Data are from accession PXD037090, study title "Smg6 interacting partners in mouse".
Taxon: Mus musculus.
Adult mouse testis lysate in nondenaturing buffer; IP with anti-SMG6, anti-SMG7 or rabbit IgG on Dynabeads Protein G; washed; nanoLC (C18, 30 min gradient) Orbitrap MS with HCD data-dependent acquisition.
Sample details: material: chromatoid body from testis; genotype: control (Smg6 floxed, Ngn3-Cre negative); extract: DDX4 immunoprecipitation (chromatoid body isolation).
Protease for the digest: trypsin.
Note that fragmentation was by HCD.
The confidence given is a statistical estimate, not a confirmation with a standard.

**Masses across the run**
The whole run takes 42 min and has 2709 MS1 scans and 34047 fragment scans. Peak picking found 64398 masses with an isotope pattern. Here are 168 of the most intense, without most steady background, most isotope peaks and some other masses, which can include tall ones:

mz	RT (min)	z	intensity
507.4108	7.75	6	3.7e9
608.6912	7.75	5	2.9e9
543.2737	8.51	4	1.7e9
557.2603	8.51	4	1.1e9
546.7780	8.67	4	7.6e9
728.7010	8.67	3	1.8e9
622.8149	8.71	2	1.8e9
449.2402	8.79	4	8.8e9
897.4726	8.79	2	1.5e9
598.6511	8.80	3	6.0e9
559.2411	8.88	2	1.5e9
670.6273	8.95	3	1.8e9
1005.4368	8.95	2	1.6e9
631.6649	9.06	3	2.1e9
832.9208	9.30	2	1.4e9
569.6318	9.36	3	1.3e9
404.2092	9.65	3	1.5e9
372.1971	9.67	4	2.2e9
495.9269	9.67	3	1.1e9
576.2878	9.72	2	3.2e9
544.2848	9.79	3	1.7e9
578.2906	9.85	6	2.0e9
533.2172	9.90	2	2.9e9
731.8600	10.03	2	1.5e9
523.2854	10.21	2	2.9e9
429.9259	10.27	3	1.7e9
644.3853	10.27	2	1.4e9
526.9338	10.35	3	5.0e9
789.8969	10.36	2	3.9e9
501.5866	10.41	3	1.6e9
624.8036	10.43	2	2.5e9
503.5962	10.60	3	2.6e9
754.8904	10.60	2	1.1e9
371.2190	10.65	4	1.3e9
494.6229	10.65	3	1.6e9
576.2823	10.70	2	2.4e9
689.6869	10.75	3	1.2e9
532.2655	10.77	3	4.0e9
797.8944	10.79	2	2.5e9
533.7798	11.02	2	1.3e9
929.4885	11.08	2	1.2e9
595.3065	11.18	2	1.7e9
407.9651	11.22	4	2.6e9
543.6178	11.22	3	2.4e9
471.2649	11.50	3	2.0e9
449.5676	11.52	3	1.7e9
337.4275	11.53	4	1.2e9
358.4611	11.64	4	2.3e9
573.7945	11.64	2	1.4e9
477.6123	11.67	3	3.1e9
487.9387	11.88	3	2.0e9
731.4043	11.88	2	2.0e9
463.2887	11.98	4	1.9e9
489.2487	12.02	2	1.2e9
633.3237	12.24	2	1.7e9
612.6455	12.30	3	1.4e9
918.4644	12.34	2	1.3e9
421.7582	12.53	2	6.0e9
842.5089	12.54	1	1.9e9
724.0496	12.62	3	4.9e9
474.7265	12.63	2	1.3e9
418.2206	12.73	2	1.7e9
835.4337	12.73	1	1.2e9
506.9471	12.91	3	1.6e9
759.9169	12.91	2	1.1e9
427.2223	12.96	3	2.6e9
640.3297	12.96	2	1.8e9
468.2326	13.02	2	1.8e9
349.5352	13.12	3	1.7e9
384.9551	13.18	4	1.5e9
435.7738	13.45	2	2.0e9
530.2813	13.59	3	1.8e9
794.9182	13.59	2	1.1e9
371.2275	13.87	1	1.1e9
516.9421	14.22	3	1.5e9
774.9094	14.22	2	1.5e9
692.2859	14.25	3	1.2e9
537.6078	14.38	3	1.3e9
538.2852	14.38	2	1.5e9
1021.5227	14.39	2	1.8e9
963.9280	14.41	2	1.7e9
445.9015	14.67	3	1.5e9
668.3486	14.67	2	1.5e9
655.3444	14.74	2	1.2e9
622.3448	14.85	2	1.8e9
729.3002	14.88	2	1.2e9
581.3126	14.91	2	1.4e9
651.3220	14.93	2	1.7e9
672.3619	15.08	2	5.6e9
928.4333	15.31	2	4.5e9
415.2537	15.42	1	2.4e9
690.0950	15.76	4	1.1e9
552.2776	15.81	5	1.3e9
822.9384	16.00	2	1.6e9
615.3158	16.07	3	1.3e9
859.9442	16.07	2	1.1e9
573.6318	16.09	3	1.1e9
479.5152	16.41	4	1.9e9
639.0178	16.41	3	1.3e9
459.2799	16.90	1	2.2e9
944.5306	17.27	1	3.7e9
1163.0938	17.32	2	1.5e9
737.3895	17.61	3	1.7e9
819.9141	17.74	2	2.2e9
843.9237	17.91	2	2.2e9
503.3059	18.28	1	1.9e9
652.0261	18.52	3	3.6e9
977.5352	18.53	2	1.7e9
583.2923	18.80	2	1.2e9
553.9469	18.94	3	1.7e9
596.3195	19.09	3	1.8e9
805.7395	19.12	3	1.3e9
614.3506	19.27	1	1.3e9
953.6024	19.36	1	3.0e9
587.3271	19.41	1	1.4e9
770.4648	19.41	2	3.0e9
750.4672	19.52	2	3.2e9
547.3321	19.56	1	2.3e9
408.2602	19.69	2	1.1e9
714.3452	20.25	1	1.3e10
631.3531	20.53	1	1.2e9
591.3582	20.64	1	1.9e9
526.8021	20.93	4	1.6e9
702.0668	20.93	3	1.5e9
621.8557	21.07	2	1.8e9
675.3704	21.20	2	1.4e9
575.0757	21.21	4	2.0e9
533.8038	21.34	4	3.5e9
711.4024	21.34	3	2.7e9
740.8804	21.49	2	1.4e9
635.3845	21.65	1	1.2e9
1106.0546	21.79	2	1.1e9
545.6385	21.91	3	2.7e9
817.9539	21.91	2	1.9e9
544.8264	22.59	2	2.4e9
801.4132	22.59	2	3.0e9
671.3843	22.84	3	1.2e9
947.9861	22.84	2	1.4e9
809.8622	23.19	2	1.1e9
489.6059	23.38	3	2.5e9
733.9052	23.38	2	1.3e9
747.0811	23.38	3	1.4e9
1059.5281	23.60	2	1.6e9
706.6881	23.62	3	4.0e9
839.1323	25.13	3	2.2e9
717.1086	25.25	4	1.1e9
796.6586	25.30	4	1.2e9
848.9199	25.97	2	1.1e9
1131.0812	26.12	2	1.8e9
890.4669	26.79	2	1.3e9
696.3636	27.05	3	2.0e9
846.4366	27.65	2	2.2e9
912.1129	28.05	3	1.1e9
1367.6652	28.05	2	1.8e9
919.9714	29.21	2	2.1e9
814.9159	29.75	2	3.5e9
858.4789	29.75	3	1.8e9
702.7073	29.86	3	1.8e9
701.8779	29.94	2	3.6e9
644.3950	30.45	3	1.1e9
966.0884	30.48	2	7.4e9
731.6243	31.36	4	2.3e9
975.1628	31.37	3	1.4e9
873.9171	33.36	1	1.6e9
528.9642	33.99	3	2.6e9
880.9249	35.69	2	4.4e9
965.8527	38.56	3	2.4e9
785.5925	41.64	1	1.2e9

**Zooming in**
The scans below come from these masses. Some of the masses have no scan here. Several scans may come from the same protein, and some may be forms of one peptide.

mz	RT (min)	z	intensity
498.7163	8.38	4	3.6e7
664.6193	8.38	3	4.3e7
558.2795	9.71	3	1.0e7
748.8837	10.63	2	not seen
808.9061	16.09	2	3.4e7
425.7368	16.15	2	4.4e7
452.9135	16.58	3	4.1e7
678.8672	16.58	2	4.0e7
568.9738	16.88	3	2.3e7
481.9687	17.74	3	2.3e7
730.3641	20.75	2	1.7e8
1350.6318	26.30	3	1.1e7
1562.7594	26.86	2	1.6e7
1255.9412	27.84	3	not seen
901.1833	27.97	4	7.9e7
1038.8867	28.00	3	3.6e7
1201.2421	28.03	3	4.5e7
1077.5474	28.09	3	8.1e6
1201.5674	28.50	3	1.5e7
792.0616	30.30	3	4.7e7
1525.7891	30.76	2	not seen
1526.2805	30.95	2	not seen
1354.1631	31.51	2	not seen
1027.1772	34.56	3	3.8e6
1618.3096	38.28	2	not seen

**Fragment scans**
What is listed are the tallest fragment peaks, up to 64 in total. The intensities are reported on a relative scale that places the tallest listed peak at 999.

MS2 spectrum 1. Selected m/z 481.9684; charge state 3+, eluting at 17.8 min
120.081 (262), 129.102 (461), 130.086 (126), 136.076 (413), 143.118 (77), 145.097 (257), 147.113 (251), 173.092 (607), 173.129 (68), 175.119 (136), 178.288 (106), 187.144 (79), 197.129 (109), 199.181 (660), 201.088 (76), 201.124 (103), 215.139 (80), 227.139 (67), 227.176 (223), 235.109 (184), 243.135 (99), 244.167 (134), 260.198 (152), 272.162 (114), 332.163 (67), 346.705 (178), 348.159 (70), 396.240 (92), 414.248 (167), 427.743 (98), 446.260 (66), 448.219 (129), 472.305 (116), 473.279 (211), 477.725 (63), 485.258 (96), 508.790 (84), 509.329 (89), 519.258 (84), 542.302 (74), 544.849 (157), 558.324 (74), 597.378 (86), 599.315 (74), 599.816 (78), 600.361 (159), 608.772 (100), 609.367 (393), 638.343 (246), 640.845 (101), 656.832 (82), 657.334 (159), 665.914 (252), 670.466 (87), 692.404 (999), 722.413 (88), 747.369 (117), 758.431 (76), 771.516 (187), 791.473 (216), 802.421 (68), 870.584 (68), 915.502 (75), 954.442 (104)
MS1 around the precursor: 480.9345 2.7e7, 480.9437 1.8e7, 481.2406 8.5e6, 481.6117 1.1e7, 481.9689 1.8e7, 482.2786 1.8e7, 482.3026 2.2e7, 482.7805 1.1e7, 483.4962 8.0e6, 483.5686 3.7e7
Explained peaks: {"y1 +K": 147.113, "y2 +P": 244.167, "y6": 670.466, "y7 +T": 771.516, "y8 +V": 870.584, "y9++ +F": 509.329, "y10++ +A": 544.849, "y11++ +E": 609.367, "y12++ +L": 665.914, "b2 +IL": 227.176, "y1-H2O": 129.102, "y1-NH3": 130.086, "y2-NH3": 227.139, "y11-H2O++": 600.361, "a2": 199.181, "int. TGL": 272.162, "int. EAF": 348.159, "imm F": 120.081}
Peptide: ILEAFVTGLKKPK
ID confidence: secure

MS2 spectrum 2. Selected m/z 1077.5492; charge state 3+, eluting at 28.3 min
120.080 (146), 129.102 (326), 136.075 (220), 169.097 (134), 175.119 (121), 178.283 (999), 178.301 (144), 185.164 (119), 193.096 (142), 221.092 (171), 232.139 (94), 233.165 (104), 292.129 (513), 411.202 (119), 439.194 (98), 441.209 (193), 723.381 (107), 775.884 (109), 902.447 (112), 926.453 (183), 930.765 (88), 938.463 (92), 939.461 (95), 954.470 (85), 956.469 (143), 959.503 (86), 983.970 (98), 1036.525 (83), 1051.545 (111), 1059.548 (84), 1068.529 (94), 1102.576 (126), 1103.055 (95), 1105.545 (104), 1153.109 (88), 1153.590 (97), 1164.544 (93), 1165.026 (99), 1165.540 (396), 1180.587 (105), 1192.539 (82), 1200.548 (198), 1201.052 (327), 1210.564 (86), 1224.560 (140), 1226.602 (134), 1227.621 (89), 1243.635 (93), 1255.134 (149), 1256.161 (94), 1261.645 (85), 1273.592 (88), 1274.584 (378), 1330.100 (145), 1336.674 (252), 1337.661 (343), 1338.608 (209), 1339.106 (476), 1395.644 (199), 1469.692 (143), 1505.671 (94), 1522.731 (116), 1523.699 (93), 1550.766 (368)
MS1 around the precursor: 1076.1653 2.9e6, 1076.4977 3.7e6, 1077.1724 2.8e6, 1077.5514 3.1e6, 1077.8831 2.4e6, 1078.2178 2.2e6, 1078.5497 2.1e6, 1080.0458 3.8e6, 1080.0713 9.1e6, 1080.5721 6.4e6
Explained peaks: {"y1 +R": 175.119, "y2 +G": 232.139, "y7": 723.381, "y9 +SQ": 938.463, "y10 +I": 1051.545, "y11 +E": 1180.587, "y14 +PC[+57.0215]L": 1550.766, "y14++": 775.884, "y21++": 1102.576, "y22++ +T": 1153.109, "y24++ +GF": 1255.134, "y25++ +Y": 1336.674, "b2-H2O": 169.097, "b5-H2O": 441.209, "imm F": 120.080, "imm Y": 136.075, "y9 isotope": 939.461}
Peptide: VSANSVYGFTGAQVGKLPC[+57.0215]LEISQSVTGFGR as its M+1 isotope
ID confidence: probable

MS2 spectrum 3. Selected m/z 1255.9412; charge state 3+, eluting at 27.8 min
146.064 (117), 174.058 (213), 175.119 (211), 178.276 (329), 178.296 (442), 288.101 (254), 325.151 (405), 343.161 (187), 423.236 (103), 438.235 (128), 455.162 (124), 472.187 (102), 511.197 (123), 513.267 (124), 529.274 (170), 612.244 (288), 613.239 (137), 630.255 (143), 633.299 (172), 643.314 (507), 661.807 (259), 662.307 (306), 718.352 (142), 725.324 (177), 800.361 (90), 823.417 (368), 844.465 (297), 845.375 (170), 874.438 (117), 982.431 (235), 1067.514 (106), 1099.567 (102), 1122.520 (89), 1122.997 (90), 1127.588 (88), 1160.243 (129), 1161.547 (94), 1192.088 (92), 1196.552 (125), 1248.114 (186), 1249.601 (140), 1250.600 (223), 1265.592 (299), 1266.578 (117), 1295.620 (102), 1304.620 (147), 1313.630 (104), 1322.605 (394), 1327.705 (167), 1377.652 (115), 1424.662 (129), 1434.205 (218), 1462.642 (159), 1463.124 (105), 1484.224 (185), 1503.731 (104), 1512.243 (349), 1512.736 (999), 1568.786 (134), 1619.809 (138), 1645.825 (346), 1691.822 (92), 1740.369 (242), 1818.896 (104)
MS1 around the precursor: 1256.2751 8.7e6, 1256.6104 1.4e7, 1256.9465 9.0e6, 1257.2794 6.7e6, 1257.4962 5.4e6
Explained peaks: {"y1 +R": 175.119, "y4 +PQE": 529.274, "y5 +N": 643.314, "y7 +SD": 845.375, "y8 +H": 982.431, "y11 +PSV": 1265.592, "y11++": 633.299, "y12 +G": 1322.605, "y12++": 661.807, "y13++ +L": 718.352, "y15 +PI": 1645.825, "y15++": 823.417, "y22++": 1192.088, "y25++ +EQN": 1377.652, "y26++ +L": 1434.205, "y28++ +GV": 1512.243, "y29++ +I": 1568.786, "y33+++": 1160.243, "b1 +[+42.0106]-M": 174.058, "b2 +N": 288.101, "b4 +PS": 472.187, "b6 +GT": 630.255, "b8 +IG": 800.361, "y28-NH3++": 1503.731, "b4-NH3": 455.162, "b5-H2O": 511.197, "b6-H2O": 612.244, "b7-H2O": 725.324, "a1": 146.064, "int. PSGT": 343.161, "int. HLAT": 423.236, "int. PSGTIG": 513.267, "y12++ isotope": 662.307, "y28++ isotope": 1512.736}
Peptide: [+42.0106]-MNPSGTIGVLEQNGEEHLATPILGPSVHSDNPQER
ID confidence: secure

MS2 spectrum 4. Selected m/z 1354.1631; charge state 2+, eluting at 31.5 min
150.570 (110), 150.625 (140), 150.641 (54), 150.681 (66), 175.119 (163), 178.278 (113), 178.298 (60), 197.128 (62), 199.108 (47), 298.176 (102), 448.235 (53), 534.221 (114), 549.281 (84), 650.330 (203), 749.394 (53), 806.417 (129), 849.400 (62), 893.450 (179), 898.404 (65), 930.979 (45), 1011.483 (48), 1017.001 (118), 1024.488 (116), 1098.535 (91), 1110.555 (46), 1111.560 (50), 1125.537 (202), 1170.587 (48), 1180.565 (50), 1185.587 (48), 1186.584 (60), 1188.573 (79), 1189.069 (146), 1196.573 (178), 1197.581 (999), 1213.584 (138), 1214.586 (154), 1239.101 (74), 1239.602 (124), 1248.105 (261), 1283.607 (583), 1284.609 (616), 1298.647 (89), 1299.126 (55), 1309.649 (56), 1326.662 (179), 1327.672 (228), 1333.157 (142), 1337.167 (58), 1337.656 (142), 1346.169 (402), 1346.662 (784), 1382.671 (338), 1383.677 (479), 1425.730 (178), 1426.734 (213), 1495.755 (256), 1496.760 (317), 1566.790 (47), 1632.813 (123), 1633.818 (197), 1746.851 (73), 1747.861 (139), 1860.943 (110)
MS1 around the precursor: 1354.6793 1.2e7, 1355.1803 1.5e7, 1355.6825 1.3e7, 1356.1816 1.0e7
Explained peaks: no ion series assigned
Peptide: unidentified

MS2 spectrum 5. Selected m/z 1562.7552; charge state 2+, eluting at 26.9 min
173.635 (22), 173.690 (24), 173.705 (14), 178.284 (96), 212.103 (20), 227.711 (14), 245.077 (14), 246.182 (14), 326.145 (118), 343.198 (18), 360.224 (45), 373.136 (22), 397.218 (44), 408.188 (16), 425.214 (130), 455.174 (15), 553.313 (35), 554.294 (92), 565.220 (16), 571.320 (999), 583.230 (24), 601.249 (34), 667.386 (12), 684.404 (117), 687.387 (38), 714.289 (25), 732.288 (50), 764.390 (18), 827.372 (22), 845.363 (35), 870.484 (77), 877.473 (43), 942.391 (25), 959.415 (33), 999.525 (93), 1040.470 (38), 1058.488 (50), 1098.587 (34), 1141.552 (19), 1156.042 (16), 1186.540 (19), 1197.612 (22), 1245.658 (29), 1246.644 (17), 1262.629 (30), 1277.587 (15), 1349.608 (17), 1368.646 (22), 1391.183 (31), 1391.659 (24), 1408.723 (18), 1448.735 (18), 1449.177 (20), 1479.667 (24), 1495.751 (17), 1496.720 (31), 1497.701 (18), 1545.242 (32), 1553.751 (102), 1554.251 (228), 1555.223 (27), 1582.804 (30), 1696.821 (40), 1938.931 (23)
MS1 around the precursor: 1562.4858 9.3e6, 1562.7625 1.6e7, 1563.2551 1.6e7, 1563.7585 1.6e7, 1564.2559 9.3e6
Explained peaks: {"y2 +VK": 246.182, "y3 +N": 360.224, "y5 +PN": 571.320, "y6 +I": 684.404, "y7 +W": 870.484, "y8 +E": 999.525, "y9 +V": 1098.587, "y10 +F": 1245.658, "y11 +Y": 1408.723, "y12 +S": 1495.751, "y13 +S": 1582.804, "y14 +N": 1696.821, "y21++": 1262.629, "y23++ +EQ": 1391.183, "b5": 601.249, "b6 +M": 732.288, "b7 +L": 845.363, "b8 +N": 959.415, "b9 +V": 1058.488, "b10 +Q": 1186.540, "b21++": 1277.587, "y3-NH3": 343.198, "y5-NH3": 554.294, "y6-NH3": 667.386, "b4-H2O": 455.174, "b5-H2O": 583.230, "b7-H2O": 827.372, "b8-NH3": 942.391, "b9-H2O": 1040.470, "parent-H2O++": 1553.751, "parent-NH3++": 1554.251, "int. PN": 212.103, "int. DE": 245.077, "int. PNN": 326.145, "int. DEQ": 373.136, "int. PNNV": 425.214}
Peptide: EVDEQMLNVQNKNSSYFVEWIPNNVK
ID confidence: secure

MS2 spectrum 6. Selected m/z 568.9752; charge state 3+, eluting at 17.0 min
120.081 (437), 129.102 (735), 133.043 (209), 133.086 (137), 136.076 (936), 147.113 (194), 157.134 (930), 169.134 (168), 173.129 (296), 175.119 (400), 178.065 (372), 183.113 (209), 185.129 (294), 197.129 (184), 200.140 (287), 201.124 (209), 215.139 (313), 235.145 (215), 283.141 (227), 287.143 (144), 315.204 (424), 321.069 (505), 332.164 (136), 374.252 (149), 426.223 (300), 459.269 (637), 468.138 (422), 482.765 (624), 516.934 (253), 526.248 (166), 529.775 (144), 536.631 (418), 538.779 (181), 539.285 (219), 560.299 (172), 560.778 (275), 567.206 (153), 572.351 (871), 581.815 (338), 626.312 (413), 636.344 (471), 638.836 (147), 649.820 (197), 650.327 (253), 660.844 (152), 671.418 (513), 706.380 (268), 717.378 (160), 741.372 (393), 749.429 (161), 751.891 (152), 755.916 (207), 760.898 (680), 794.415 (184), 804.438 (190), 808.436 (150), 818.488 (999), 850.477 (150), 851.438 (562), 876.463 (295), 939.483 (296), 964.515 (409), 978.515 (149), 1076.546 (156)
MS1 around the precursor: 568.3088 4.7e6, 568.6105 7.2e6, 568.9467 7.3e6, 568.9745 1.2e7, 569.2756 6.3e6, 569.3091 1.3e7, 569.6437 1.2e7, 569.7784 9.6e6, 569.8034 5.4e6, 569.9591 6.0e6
Explained peaks: {"y1 +K": 147.113, "y3 +PA": 315.204, "y5 +SH": 539.285, "y9": 939.483, "y10 +H": 1076.546, "y10++": 538.779, "y12++ +ML": 660.844, "y13++ +L": 717.378, "y14++ +S": 760.898, "b2 +AL": 185.129, "y1-H2O": 129.102, "y2-H2O": 200.140, "y2-NH3": 201.124, "y10-H2O++": 529.775, "y14-H2O++": 751.891, "y15-H2O++": 808.436, "a2": 157.134, "int. SLM": 332.164}
Peptide: ALSLMLHTADISHPAK
ID confidence: secure

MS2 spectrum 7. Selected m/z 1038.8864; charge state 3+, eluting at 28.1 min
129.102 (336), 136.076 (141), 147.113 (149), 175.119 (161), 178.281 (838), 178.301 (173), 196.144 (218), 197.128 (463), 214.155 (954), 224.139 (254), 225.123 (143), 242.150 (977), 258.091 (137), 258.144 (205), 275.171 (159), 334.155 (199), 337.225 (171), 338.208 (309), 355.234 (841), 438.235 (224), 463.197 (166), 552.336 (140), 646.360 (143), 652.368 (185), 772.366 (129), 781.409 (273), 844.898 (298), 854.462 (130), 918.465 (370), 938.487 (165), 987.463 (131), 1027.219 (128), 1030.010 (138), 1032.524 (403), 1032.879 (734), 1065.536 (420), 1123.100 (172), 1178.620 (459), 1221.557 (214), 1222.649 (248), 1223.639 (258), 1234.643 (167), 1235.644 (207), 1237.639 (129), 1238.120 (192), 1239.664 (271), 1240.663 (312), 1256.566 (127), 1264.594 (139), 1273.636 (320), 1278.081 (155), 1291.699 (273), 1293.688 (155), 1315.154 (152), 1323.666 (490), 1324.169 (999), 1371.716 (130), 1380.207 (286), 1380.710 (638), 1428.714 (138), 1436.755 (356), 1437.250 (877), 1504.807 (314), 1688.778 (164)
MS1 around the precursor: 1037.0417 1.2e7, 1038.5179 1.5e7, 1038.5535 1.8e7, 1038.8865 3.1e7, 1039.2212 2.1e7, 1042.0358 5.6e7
Explained peaks: {"y1 +K": 147.113, "y2 +Q": 275.171, "y3 +Y": 438.235, "y5 +TL": 652.368, "y6 +E": 781.409, "y7 +H": 918.465, "y8 +F": 1065.536, "y9 +L": 1178.620, "y10 +I": 1291.699, "y10++": 646.360, "y13 +GGV": 1504.807, "y21++": 1237.639, "y23++ +TA": 1323.666, "y24++ +L": 1380.207, "y25++ +L": 1436.755, "b2 +QL": 242.150, "b3 +L": 355.234, "b11": 1239.664, "y1-H2O": 129.102, "y2-NH3": 258.144, "y23-NH3++": 1315.154, "y24-NH3++": 1371.716, "b2-H2O": 224.139, "b2-NH3": 225.123, "b3-H2O": 337.225, "b3-NH3": 338.208, "b5-NH3": 552.336, "b11-NH3": 1222.649, "a2": 214.155, "parent-NH3+++": 1032.879, "int. PC[+57.0215]": 258.091, "imm Y": 136.076, "b11 isotope": 1240.663, "y23++ isotope": 1324.169, "y24++ isotope": 1380.710, "y25++ isotope": 1437.250}
Peptide: QLLLTADDRVNPC[+57.0215]IGGVILFHETLYQK as its M+1 isotope
ID confidence: probable

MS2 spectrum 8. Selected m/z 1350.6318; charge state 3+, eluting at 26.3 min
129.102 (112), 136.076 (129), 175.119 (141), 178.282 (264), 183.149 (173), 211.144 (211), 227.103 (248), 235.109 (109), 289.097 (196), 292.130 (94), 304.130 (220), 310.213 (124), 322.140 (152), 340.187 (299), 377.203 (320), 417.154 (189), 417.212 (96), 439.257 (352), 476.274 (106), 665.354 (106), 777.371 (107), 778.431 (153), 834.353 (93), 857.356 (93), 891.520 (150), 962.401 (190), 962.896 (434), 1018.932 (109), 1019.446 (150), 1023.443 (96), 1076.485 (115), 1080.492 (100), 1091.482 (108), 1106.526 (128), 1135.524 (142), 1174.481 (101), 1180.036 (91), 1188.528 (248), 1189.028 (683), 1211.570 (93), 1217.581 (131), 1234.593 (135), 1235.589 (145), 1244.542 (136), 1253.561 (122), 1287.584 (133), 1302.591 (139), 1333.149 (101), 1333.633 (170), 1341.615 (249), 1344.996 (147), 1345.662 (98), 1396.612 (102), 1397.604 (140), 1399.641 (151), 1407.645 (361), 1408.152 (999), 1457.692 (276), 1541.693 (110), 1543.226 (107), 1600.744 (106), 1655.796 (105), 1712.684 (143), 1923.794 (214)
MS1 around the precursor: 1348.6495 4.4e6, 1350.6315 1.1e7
Explained peaks: {"y3 +TEK": 377.203, "y4 +V": 476.274, "y9": 1174.481, "y10 +L": 1287.584, "y16": 1923.794, "y16++": 962.401, "y17++ +L": 1018.932, "y20++ +PEI": 1188.528, "y22++ +VE": 1302.591, "y24++ +PI": 1407.645, "b2 +YA": 235.109, "b3 +S": 322.140, "b10": 1135.524, "b11 +V": 1234.593, "y1-H2O": 129.102, "y20-NH3++": 1180.036, "y21-NH3++": 1244.542, "b3-H2O": 304.130, "b4-H2O": 417.212, "b7-NH3": 834.353, "b11-NH3": 1217.581, "b15-NH3": 1655.796, "int. IVP": 310.213, "int. PEI": 340.187, "int. C[+57.0215]QQ": 417.154, "int. PIVE": 439.257, "int. PIVEPE": 665.354, "imm Y": 136.076, "y16++ isotope": 962.896, "y20++ isotope": 1189.028, "b11 isotope": 1235.589, "y24++ isotope": 1408.152}
Peptide: YASIC[+57.0215]QQNGIVPIVEPEILPDGDHDLSC[+57.0215]C[+57.0215]QYVTEK as its M+2 isotope
ID confidence: probable

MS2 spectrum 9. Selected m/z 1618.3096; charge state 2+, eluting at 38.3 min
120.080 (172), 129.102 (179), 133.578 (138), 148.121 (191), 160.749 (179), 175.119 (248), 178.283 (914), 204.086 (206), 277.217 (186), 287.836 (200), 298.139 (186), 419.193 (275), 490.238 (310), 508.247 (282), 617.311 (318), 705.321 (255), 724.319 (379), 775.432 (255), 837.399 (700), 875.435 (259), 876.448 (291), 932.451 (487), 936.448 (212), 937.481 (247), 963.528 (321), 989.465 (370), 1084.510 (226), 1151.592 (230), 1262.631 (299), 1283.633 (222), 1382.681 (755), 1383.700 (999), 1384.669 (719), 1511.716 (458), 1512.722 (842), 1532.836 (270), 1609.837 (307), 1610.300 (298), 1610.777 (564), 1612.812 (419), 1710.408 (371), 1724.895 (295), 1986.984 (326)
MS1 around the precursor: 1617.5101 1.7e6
Explained peaks: {"y4": 508.247, "y6 +TD": 724.319, "y7 +L": 837.399, "y12": 1382.681, "y14 +VE": 1610.777, "b4": 419.193, "b5 +A": 490.238, "b7 +QS": 705.321, "b9 +QV": 932.451, "b10 +G": 989.465, "b14": 1511.716, "y1-H2O": 129.102, "imm F": 120.080, "b14 isotope": 1512.722}
Peptide: STMVAQSQVGFIDFIVEPTFTVLTDMTEK as its M+1 isotope
ID confidence: probable

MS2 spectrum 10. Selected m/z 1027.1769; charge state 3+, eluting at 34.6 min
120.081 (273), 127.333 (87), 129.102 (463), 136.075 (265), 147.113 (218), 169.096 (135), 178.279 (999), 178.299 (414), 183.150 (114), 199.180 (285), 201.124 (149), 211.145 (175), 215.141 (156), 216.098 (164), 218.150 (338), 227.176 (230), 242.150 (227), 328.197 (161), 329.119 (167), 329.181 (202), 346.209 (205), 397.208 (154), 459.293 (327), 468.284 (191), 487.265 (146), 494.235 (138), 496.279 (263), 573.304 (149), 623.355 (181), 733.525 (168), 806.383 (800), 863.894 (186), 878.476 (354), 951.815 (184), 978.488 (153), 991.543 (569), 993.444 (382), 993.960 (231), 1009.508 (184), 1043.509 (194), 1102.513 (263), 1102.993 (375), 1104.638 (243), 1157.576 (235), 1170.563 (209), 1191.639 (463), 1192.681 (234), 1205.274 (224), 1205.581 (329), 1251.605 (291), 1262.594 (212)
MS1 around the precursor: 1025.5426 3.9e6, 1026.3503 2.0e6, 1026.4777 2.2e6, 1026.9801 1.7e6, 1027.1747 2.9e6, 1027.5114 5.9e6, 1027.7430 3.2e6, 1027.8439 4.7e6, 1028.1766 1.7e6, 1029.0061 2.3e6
Explained peaks: {"y1 +K": 147.113, "y2 +A": 218.150, "y3 +Q": 346.209, "y4 +L": 459.293, "y7 +QQY": 878.476, "y8 +L": 991.543, "y8++": 496.279, "y9 +L": 1104.638, "b2 +LL": 227.176, "b4 +ME": 487.265, "y1-H2O": 129.102, "y2-NH3": 201.124, "y3-H2O": 328.197, "y3-NH3": 329.181, "a2": 199.180, "imm Y": 136.075}
Peptide: LLMENESLEQQNAEMQSLLQQYLQAK
ID confidence: probable

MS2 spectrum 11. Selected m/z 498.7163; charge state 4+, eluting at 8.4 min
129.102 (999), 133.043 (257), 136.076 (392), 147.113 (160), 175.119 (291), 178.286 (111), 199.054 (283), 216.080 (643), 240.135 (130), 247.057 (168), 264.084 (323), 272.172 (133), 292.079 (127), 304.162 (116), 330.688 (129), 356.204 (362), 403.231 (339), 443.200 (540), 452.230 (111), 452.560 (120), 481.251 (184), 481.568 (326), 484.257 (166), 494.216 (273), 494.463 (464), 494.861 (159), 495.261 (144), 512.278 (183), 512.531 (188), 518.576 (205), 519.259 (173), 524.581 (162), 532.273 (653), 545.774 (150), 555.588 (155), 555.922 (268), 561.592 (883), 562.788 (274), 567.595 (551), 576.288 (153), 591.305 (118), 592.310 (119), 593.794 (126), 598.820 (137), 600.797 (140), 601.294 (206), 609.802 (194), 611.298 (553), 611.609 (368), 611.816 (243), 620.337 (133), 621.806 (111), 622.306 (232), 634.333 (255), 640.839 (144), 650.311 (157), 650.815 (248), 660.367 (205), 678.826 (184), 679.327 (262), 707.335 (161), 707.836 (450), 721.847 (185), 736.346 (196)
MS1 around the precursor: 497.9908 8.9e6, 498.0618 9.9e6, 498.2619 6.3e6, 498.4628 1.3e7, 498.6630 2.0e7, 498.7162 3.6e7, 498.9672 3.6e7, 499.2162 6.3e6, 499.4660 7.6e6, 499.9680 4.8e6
Explained peaks: {"y1 +R": 175.119, "y2 +E": 304.162, "y3 +V": 403.231, "y4 +E": 532.273, "y5 +K": 660.367, "y5++": 330.688, "y8++ +ATE": 481.251, "y9++ +E": 545.774, "y10++ +Q": 609.802, "y11+++ +H": 452.560, "y12++ +S": 721.847, "y12+++": 481.568, "y13+++ +E": 524.581, "y14+++ +E": 567.595, "b2 +C[+57.0215]M": 292.079, "y10-H2O++": 600.797, "y10-NH3++": 601.294, "a1": 133.043, "a2": 264.084, "parent-H2O++++": 494.216, "parent-NH3++++": 494.463}
Peptide: C[+57.0215]MEESHQEATEKEVER
ID confidence: secure

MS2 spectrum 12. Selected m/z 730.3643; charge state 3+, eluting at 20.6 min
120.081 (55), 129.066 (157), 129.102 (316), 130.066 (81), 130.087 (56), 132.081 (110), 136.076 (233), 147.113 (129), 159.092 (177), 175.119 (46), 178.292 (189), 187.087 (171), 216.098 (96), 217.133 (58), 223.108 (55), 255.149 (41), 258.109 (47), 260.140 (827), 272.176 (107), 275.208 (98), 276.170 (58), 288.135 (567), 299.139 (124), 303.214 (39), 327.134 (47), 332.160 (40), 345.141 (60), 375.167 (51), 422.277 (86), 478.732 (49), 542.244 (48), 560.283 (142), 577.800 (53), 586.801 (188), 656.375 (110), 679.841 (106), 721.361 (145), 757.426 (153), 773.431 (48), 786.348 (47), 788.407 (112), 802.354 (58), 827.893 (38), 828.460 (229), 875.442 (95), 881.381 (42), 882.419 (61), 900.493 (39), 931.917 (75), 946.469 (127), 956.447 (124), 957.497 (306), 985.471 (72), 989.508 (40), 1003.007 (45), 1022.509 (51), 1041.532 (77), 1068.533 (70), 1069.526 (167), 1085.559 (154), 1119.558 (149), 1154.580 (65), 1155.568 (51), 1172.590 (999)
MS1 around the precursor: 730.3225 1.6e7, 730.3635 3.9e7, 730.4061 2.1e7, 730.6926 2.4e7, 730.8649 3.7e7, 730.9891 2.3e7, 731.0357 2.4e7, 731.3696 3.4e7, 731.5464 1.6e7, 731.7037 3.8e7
Explained peaks: {"y1 +K": 147.113, "y2 +R": 303.214, "y6": 788.407, "y7 +S": 875.442, "y8 +F": 1022.509, "y9 +P": 1119.558, "y9++": 560.283, "b9": 956.447, "b10 +L": 1069.526, "y1-H2O": 129.102, "y1-NH3": 130.087, "a10": 1041.532, "imm F": 120.081}
Peptide: QGDREAELGLPFSPLC[+57.0215]DRK as its M+1 isotope
ID confidence: probable

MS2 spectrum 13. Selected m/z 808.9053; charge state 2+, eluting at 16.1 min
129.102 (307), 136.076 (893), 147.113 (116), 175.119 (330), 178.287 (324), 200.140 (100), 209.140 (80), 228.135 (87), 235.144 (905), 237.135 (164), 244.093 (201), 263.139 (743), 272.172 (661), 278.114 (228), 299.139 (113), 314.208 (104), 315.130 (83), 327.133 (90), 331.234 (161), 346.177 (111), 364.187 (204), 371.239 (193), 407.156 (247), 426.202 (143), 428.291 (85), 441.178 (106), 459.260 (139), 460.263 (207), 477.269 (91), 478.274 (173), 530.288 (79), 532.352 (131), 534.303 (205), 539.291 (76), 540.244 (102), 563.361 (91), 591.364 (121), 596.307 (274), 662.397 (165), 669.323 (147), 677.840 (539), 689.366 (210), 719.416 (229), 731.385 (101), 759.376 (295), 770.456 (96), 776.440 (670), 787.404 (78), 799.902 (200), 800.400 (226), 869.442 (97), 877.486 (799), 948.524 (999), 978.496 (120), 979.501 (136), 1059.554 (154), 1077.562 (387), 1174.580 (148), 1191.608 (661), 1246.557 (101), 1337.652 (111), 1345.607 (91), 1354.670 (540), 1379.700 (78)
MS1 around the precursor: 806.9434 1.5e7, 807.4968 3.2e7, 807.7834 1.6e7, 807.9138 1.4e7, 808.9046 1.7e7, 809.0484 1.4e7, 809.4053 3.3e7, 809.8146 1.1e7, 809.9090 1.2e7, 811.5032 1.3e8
Explained peaks: {"y1 +R": 175.119, "y2 +P": 272.172, "y3 +V": 371.239, "y4 +Y": 534.303, "y5 +K": 662.397, "y6 +G": 719.416, "y7 +G": 776.440, "y8 +T": 877.486, "y9 +A": 948.524, "y10 +E": 1077.562, "y10++": 539.291, "y11 +N": 1191.608, "y11++": 596.307, "y12 +Y": 1354.670, "y12++": 677.840, "y13++ +Y": 759.376, "b2 +VY": 263.139, "b3 +Y": 426.202, "b4 +N": 540.244, "y10-H2O": 1059.554, "y11-NH3": 1174.580, "y12-NH3": 1337.652, "y12-NH3++": 669.323, "a2": 235.144, "parent-H2O++": 799.902, "int. NE": 244.093, "int. YN": 278.114, "int. YY-CO": 299.139, "int. NEA": 315.130, "int. YY": 327.133, "int. YNE": 407.156, "int. YYN": 441.178, "imm Y": 136.076, "parent-H2O++ isotope": 800.400}
Peptide: VYYNEATGGKYVPR
ID confidence: secure

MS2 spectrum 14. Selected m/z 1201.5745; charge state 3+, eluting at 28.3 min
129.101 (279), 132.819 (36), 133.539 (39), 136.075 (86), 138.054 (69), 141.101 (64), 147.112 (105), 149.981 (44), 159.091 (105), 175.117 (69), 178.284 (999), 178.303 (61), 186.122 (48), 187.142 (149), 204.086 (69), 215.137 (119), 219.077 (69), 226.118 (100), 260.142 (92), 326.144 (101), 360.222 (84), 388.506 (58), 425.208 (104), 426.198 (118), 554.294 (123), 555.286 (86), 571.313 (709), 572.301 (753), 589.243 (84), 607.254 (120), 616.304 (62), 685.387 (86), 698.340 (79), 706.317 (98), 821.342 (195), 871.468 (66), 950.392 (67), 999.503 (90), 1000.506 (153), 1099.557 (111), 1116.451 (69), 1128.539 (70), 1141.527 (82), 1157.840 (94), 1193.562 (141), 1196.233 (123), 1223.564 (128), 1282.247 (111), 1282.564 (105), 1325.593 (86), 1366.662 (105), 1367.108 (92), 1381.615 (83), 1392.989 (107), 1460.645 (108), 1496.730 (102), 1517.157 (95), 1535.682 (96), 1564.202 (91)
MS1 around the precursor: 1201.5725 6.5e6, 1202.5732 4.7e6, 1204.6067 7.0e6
Explained peaks: {"y1 +K": 147.112, "y3 +NV": 360.222, "y5 +PN[+0.9840]": 572.301, "y6 +I": 685.387, "y7 +W": 871.468, "y8 +E": 1000.506, "y9 +V": 1099.557, "y12 +SYF": 1496.730, "b2 +MS": 219.077, "b5 +MKE": 607.254, "b6 +V": 706.317, "b7 +D": 821.342, "b8 +E": 950.392, "b13": 1535.682, "y1-H2O": 129.101, "b5-H2O": 589.243, "int. PN[+0.9840]NV": 426.198, "imm Y": 136.075, "imm W": 159.091}
Peptide: MSMKEVDEQMLNVQNKNSSYFVEWIPN[+0.9840]NVK
ID confidence: probable

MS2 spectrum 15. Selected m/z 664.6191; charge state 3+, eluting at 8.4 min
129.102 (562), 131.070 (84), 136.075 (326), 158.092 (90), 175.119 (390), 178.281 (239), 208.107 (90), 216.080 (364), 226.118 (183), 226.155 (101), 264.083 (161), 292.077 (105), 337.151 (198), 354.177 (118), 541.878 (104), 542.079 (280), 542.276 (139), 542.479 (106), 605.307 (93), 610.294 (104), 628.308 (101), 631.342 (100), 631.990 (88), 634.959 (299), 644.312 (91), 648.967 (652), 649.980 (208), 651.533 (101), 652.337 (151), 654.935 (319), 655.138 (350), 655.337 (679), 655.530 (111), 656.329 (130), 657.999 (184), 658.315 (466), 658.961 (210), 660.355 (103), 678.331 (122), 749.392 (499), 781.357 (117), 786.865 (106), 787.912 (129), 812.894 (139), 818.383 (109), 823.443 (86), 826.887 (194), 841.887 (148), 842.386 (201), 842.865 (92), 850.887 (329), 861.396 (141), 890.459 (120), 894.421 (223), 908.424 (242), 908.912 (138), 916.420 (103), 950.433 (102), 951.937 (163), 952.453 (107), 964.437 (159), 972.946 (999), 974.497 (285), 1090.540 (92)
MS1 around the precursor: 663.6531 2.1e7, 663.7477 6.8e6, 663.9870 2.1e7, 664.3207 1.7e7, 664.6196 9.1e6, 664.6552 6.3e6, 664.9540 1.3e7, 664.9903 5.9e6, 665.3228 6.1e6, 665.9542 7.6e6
Explained peaks: {"y1 +R": 175.119, "y7": 890.459, "y9 +EA": 1090.540, "y11++ +HQ": 678.331, "y14++ +EES": 850.887, "y15++ +M": 916.420, "b2 +C[+57.0215]M": 292.077, "y1-NH3": 158.092, "y14-H2O++": 841.887, "y14-NH3++": 842.386, "a2": 264.083}
Peptide: C[+57.0215]MEESHQEATEKEVER
ID confidence: probable

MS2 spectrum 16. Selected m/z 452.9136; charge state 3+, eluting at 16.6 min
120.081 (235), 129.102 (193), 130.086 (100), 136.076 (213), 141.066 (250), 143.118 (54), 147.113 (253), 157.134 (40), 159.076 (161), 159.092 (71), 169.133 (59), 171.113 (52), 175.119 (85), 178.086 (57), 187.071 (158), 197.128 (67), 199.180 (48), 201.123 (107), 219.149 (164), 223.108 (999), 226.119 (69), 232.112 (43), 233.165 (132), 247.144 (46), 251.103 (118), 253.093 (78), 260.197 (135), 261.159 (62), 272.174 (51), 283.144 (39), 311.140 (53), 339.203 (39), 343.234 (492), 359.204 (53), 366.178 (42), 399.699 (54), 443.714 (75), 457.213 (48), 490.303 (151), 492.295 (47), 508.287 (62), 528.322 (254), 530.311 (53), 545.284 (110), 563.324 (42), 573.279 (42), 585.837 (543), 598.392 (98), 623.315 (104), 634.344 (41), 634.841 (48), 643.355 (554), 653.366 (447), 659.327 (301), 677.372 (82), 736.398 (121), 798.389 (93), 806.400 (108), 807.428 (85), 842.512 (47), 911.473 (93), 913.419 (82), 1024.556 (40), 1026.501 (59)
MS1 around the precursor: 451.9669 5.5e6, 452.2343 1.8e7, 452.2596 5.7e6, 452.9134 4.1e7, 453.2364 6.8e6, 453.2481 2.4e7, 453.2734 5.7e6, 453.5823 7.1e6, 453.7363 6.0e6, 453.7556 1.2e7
Explained peaks: {"y1 +K": 147.113, "y2 +I": 260.197, "y5 +PQI": 598.392, "y7 +PF": 842.512, "y9++ +GR": 528.322, "y10++ +D": 585.837, "y11++ +D": 643.355, "b2 +AD": 187.071, "y1-H2O": 129.102, "y1-NH3": 130.086, "y11-H2O++": 634.344, "y11-NH3++": 634.841, "a2": 159.076, "int. PQI": 339.203, "imm F": 120.081}
Peptide: ADDGRPFPQIIK
ID confidence: secure

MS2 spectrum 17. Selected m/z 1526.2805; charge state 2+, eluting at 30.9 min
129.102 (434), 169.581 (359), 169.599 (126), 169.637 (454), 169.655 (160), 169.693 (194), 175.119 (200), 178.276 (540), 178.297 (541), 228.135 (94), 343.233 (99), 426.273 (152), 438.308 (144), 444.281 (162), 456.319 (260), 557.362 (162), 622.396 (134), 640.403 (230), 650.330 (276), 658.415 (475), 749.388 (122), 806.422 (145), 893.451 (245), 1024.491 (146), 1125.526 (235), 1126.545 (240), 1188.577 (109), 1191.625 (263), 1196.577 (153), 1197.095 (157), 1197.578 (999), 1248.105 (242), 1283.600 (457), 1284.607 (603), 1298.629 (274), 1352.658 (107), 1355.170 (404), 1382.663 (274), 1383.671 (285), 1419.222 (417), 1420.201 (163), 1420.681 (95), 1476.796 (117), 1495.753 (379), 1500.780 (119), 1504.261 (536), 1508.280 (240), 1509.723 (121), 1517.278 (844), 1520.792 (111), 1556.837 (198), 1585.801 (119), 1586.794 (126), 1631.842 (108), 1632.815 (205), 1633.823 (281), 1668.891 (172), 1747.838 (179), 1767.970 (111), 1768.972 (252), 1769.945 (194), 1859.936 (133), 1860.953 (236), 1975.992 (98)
Explained peaks: {"y1 +R": 175.119, "y5": 650.330, "y6 +V": 749.388, "y7 +G": 806.422, "y8 +S": 893.451, "y9 +M": 1024.491, "y10 +T": 1125.526, "y11 +A": 1196.577, "y12 +S": 1283.600, "y13 +V": 1382.663, "y14 +L": 1495.753, "y15 +H": 1632.815, "y16 +N[+0.9840]": 1747.838, "y17 +L": 1860.953, "y18 +D": 1975.992, "y22++": 1197.578, "y23++ +T": 1248.105, "y24++ +T": 1298.629, "y25++ +L": 1355.170, "y26++ +K": 1419.222, "b3 +TLK": 343.233, "b4 +L": 456.319, "b5 +T": 557.362, "b6 +T": 658.415, "b11": 1191.625, "b16": 1768.972, "y22-H2O++": 1188.577, "b4-H2O": 438.308, "b6-H2O": 640.403, "parent-H2O++": 1517.278, "int. KLTT": 444.281, "y12 isotope": 1284.607, "y13 isotope": 1383.671, "y15 isotope": 1633.823}
Peptide: TLKLTTPTYGDLN[+0.9840]HLVSATMSGVTTC[+57.0215]LR
ID confidence: probable

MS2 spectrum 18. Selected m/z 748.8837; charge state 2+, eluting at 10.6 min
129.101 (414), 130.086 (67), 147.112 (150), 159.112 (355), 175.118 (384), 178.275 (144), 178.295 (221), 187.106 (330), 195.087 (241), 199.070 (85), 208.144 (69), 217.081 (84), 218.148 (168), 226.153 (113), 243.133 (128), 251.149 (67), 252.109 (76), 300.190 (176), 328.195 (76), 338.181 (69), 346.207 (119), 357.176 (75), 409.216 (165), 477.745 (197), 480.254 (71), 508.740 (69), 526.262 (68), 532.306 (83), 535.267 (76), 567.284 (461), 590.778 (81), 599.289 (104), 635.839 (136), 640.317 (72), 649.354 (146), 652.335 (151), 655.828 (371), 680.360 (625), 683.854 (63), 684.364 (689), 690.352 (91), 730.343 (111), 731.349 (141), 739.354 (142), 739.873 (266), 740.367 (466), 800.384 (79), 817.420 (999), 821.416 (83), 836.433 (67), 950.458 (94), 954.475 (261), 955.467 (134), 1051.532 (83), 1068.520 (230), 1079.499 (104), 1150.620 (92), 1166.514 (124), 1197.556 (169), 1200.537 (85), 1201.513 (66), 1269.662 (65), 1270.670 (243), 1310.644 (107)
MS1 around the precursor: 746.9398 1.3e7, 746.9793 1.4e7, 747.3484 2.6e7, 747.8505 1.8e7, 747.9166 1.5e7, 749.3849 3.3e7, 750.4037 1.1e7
Explained peaks: {"y1 +R": 175.118, "y2 +Y": 338.181, "y3 +A": 409.216, "y4 +A": 480.254, "y5 +S": 567.284, "y6 +L": 680.360, "y7 +H": 817.420, "y8 +H": 954.475, "y8++": 477.745, "y9 +N": 1068.520, "y10 +E": 1197.556, "y10++": 599.289, "y11 +L": 1310.644, "y11++": 655.828, "b2 +SV": 187.106, "b3 +L": 300.190, "y7-NH3": 800.384, "y9-NH3++": 526.262, "y10-NH3++": 590.778, "a2": 159.112, "parent-H2O++": 739.873, "parent-NH3++": 740.367, "int. LE": 243.133, "int. HL": 251.149, "int. NH": 252.109, "int. LEN": 357.176}
Peptide: SVLENHHLSAAYR
ID confidence: secure

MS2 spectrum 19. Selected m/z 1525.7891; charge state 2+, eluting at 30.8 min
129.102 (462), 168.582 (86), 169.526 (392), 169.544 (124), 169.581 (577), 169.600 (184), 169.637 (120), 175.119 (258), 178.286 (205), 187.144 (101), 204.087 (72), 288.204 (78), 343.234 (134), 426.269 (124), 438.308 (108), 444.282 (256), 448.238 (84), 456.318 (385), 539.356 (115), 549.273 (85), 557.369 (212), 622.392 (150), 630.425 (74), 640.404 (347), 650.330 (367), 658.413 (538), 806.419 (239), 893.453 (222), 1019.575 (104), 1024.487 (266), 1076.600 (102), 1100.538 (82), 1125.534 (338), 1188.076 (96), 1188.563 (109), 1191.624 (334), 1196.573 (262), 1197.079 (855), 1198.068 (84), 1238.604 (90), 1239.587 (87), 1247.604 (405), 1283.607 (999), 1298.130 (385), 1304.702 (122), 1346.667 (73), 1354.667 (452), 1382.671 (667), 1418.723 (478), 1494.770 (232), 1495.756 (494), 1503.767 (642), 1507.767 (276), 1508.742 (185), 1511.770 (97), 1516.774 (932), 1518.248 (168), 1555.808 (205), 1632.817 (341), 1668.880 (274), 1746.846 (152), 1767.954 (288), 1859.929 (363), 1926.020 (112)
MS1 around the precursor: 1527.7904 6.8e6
Against scan 17, the neutral mass is about 0.98 Da lighter. The peaks in common include that scan's y8, y9, y10, y11, y12, y13, y14 and y15. Moved by the same mass, divided by the ion's charge: scan 17's b16 to 1767.954, y16 to 1746.846, y22++ to 1197.079, y23++ to 1247.604, y24++ to 1298.130.
Explained peaks: {"y1 +R": 175.119, "y2 +L": 288.204, "y3 +C[+57.0215]": 448.238, "y4 +T": 549.273, "y5 +T": 650.330, "y7 +GV": 806.419, "y8 +S": 893.453, "y9 +M": 1024.487, "y10 +T": 1125.534, "y11 +A": 1196.573, "y12 +S": 1283.607, "y13 +V": 1382.671, "y14 +L": 1495.756, "y15 +H": 1632.817, "y16 +N": 1746.846, "y17 +L": 1859.929, "y22++": 1197.079, "y23++ +T": 1247.604, "y24++ +T": 1298.130, "y25++ +L": 1354.667, "y26++ +K": 1418.723, "b3 +TLK": 343.234, "b4 +L": 456.318, "b5 +T": 557.369, "b6 +T": 658.413, "b9 +PTY": 1019.575, "b10 +G": 1076.600, "b11 +D": 1191.624, "b12 +L": 1304.702, "b14 +NH": 1555.808, "b15 +L": 1668.880, "b16 +V": 1767.954, "b18 +SA": 1926.020, "y22-H2O++": 1188.076, "y22-NH3++": 1188.563, "y23-H2O++": 1238.604, "b4-H2O": 438.308, "b5-H2O": 539.356, "b6-H2O": 640.404, "a2": 187.144, "parent-H2O++": 1516.774, "int. KLTT": 444.282}
Peptide: TLKLTTPTYGDLNHLVSATMSGVTTC[+57.0215]LR
ID confidence: secure

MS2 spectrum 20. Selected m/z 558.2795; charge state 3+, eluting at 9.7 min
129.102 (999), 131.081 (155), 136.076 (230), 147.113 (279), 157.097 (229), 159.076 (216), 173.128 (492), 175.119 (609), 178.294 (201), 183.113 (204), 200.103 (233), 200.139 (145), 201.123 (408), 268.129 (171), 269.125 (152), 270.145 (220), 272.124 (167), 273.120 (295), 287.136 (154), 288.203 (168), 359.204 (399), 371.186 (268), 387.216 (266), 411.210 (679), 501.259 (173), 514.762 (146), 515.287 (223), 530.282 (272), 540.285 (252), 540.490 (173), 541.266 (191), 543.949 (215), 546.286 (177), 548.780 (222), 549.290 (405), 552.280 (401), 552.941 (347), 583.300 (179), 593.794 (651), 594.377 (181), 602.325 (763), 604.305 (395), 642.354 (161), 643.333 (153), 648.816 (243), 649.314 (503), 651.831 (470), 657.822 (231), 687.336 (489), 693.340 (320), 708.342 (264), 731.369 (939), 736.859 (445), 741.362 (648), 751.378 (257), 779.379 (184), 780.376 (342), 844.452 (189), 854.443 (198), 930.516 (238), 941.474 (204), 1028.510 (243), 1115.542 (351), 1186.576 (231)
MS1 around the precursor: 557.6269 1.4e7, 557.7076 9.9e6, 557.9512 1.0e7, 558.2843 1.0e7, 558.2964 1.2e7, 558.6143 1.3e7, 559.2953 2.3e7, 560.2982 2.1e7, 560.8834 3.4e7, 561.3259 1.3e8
Explained peaks: {"y1 +R": 175.119, "y5": 604.305, "y6 +H": 741.362, "y6++": 371.186, "y7 +I": 854.443, "y8 +S": 941.474, "y9 +S": 1028.510, "y9++": 514.762, "y10 +S": 1115.542, "y11 +A": 1186.576, "y11++": 593.794, "y12++ +Q": 657.822, "y13++ +A": 693.340, "y14++ +S": 736.859, "y15++ +S": 780.376, "b2 +LS": 201.123, "y2-NH3": 287.136, "y12-H2O++": 648.816, "y12-NH3++": 649.314, "b2-H2O": 183.113, "b3-H2O": 270.145, "b6-NH3": 541.266, "a2": 173.128, "parent-H2O+++": 552.280, "int. SA-CO": 131.081, "int. SA": 159.076, "int. AQ": 200.103}
Peptide: LSSAQASSSIHSNVER
ID confidence: secure

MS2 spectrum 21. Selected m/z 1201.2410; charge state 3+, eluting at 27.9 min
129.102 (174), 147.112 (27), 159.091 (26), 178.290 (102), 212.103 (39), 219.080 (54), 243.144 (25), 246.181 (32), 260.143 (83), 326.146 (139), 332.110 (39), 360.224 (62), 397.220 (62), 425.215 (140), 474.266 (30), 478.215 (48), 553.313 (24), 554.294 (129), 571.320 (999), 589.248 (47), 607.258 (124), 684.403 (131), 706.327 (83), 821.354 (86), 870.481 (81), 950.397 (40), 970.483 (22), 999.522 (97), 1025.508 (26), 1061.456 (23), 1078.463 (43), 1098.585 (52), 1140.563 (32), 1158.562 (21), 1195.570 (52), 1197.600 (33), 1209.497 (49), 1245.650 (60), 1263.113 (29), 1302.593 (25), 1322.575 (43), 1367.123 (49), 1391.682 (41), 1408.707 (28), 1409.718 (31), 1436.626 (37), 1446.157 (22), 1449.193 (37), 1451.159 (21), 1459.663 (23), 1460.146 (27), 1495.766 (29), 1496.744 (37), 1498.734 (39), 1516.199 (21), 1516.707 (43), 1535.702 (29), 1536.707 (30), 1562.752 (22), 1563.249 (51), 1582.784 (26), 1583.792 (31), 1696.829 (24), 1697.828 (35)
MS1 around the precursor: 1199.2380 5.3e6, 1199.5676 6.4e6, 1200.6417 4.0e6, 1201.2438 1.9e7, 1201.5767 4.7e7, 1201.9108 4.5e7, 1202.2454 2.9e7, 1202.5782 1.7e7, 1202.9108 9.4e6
Relative to scan 14, this peptide measures about 1.00 Da lighter. Shared peaks include scan 14's b2, b5, b6, b7, b8, b13, y1 and y3. Shifted by that mass: scan 14's y6 to 684.403, y7 to 870.481, y8 to 999.522.
Explained peaks: {"y1 +K": 147.112, "y2 +V": 246.181, "y3 +N": 360.224, "y4 +N": 474.266, "y5 +P": 571.320, "y6 +I": 684.403, "y7 +W": 870.481, "y8 +E": 999.522, "y9 +V": 1098.585, "y10 +F": 1245.650, "y11 +Y": 1408.707, "y12 +S": 1495.766, "y13 +S": 1582.784, "y14 +N": 1696.829, "y19++": 1140.563, "y26++": 1562.752, "b2 +MS": 219.080, "b4 +MK": 478.215, "b5 +E": 607.258, "b6 +V": 706.327, "b7 +D": 821.354, "b8 +E": 950.397, "b9 +Q": 1078.463, "b10 +M": 1209.497, "b11 +L": 1322.575, "b12 +N": 1436.626, "b13 +V": 1535.702, "b24++": 1459.663, "b25++ +I": 1516.199, "y1-H2O": 129.102, "y5-NH3": 554.294, "y11-NH3": 1391.682, "y17-NH3++": 1025.508, "b3-H2O": 332.110, "b5-H2O": 589.248, "b24-NH3++": 1451.159, "parent-NH3+++": 1195.570, "int. PN": 212.103, "int. NK": 243.144, "int. MK": 260.143, "int. PNN": 326.146, "int. WIP": 397.220, "int. PNNV": 425.215, "imm W": 159.091, "y11 isotope": 1409.718, "b25++ isotope": 1516.707, "b13 isotope": 1536.707, "y26++ isotope": 1563.249, "y13 isotope": 1583.792, "y14 isotope": 1697.828}
Peptide: MSMKEVDEQMLNVQNKNSSYFVEWIPNNVK
ID confidence: secure

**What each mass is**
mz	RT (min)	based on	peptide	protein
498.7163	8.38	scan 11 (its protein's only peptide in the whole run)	C[+57.0215]MEESHQEATEKEVER	Nsmce4a (rests on one peptide)
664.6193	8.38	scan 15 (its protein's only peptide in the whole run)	C[+57.0215]MEESHQEATEKEVER	Nsmce4a (rests on one peptide)
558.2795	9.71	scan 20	LSSAQASSSIHSNVER	Drc1
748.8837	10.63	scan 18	SVLENHHLSAAYR	Pde1c
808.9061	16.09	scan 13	VYYNEATGGKYVPR	Tubb4b (or a close relative)
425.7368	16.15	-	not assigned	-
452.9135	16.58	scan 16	ADDGRPFPQIIK	a variant or close relative of Aldoa
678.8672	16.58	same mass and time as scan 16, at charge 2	ADDGRPFPQIIK	a variant or close relative of Aldoa
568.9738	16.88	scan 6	ALSLMLHTADISHPAK	Pde1c
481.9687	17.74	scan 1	ILEAFVTGLKKPK	Drc1
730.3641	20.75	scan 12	QGDREAELGLPFSPLC[+57.0215]DRK as its M+1 isotope	Pde1c
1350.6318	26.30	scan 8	YASIC[+57.0215]QQNGIVPIVEPEILPDGDHDLSC[+57.0215]C[+57.0215]QYVTEK as its M+2 isotope	a variant or close relative of Aldoa
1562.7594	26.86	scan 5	EVDEQMLNVQNKNSSYFVEWIPNNVK	Tubb4b (or a close relative)
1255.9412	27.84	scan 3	[+42.0106]-MNPSGTIGVLEQNGEEHLATPILGPSVHSDNPQER	Drc1
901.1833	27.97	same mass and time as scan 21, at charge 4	MSMKEVDEQMLNVQNKNSSYFVEWIPNNVK	Tubb4b (or a close relative)
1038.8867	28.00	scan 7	QLLLTADDRVNPC[+57.0215]IGGVILFHETLYQK as its M+1 isotope	Aldoa
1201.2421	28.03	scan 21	MSMKEVDEQMLNVQNKNSSYFVEWIPNNVK	Tubb4b (or a close relative)
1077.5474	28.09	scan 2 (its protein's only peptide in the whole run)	VSANSVYGFTGAQVGKLPC[+57.0215]LEISQSVTGFGR as its M+1 isotope	Pold1 (rests on one peptide)
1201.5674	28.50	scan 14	MSMKEVDEQMLNVQNKNSSYFVEWIPN[+0.9840]NVK	Tubb4b (or a close relative)
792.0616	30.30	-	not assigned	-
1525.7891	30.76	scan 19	TLKLTTPTYGDLNHLVSATMSGVTTC[+57.0215]LR	Tubb4b (or a close relative)
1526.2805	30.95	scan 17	TLKLTTPTYGDLN[+0.9840]HLVSATMSGVTTC[+57.0215]LR	Tubb4b (or a close relative)
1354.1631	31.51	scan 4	not assigned	-
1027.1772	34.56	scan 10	LLMENESLEQQNAEMQSLLQQYLQAK	Drc1
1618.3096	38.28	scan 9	STMVAQSQVGFIDFIVEPTFTVLTDMTEK as its M+1 isotope	Pde1c

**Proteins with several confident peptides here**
- Scans 1, 3, 10 and 20: 4 peptides of Dynein regulatory complex protein 1 (Drc1, Q3USS3). These scans cover residues 1-35, 558-573, 641-653 and 710-735 of its 753 residues.
- Scans 5, 13, 14, 17, 19 and 21: 4 peptides of Tubulin beta-4B chain (Tubb4b, P68372). These scans cover residues 49-62, 214-241 and 321-350 of its 445 residues. Each could also come from a close relative.
- Scans 6, 9, 12 and 18: 4 peptides of Dual specificity calcium/calmodulin-dependent 3',5'-cyclic nucleotide phosphodiesterase 1C (Pde1c, Q64338). These scans cover residues 295-307, 367-382 and 401-448 of its 706 residues.
- Scans 7, 8 and 16: 3 peptides of Fructose-bisphosphate aldolase A (Aldoa, P05064) or of its close relatives.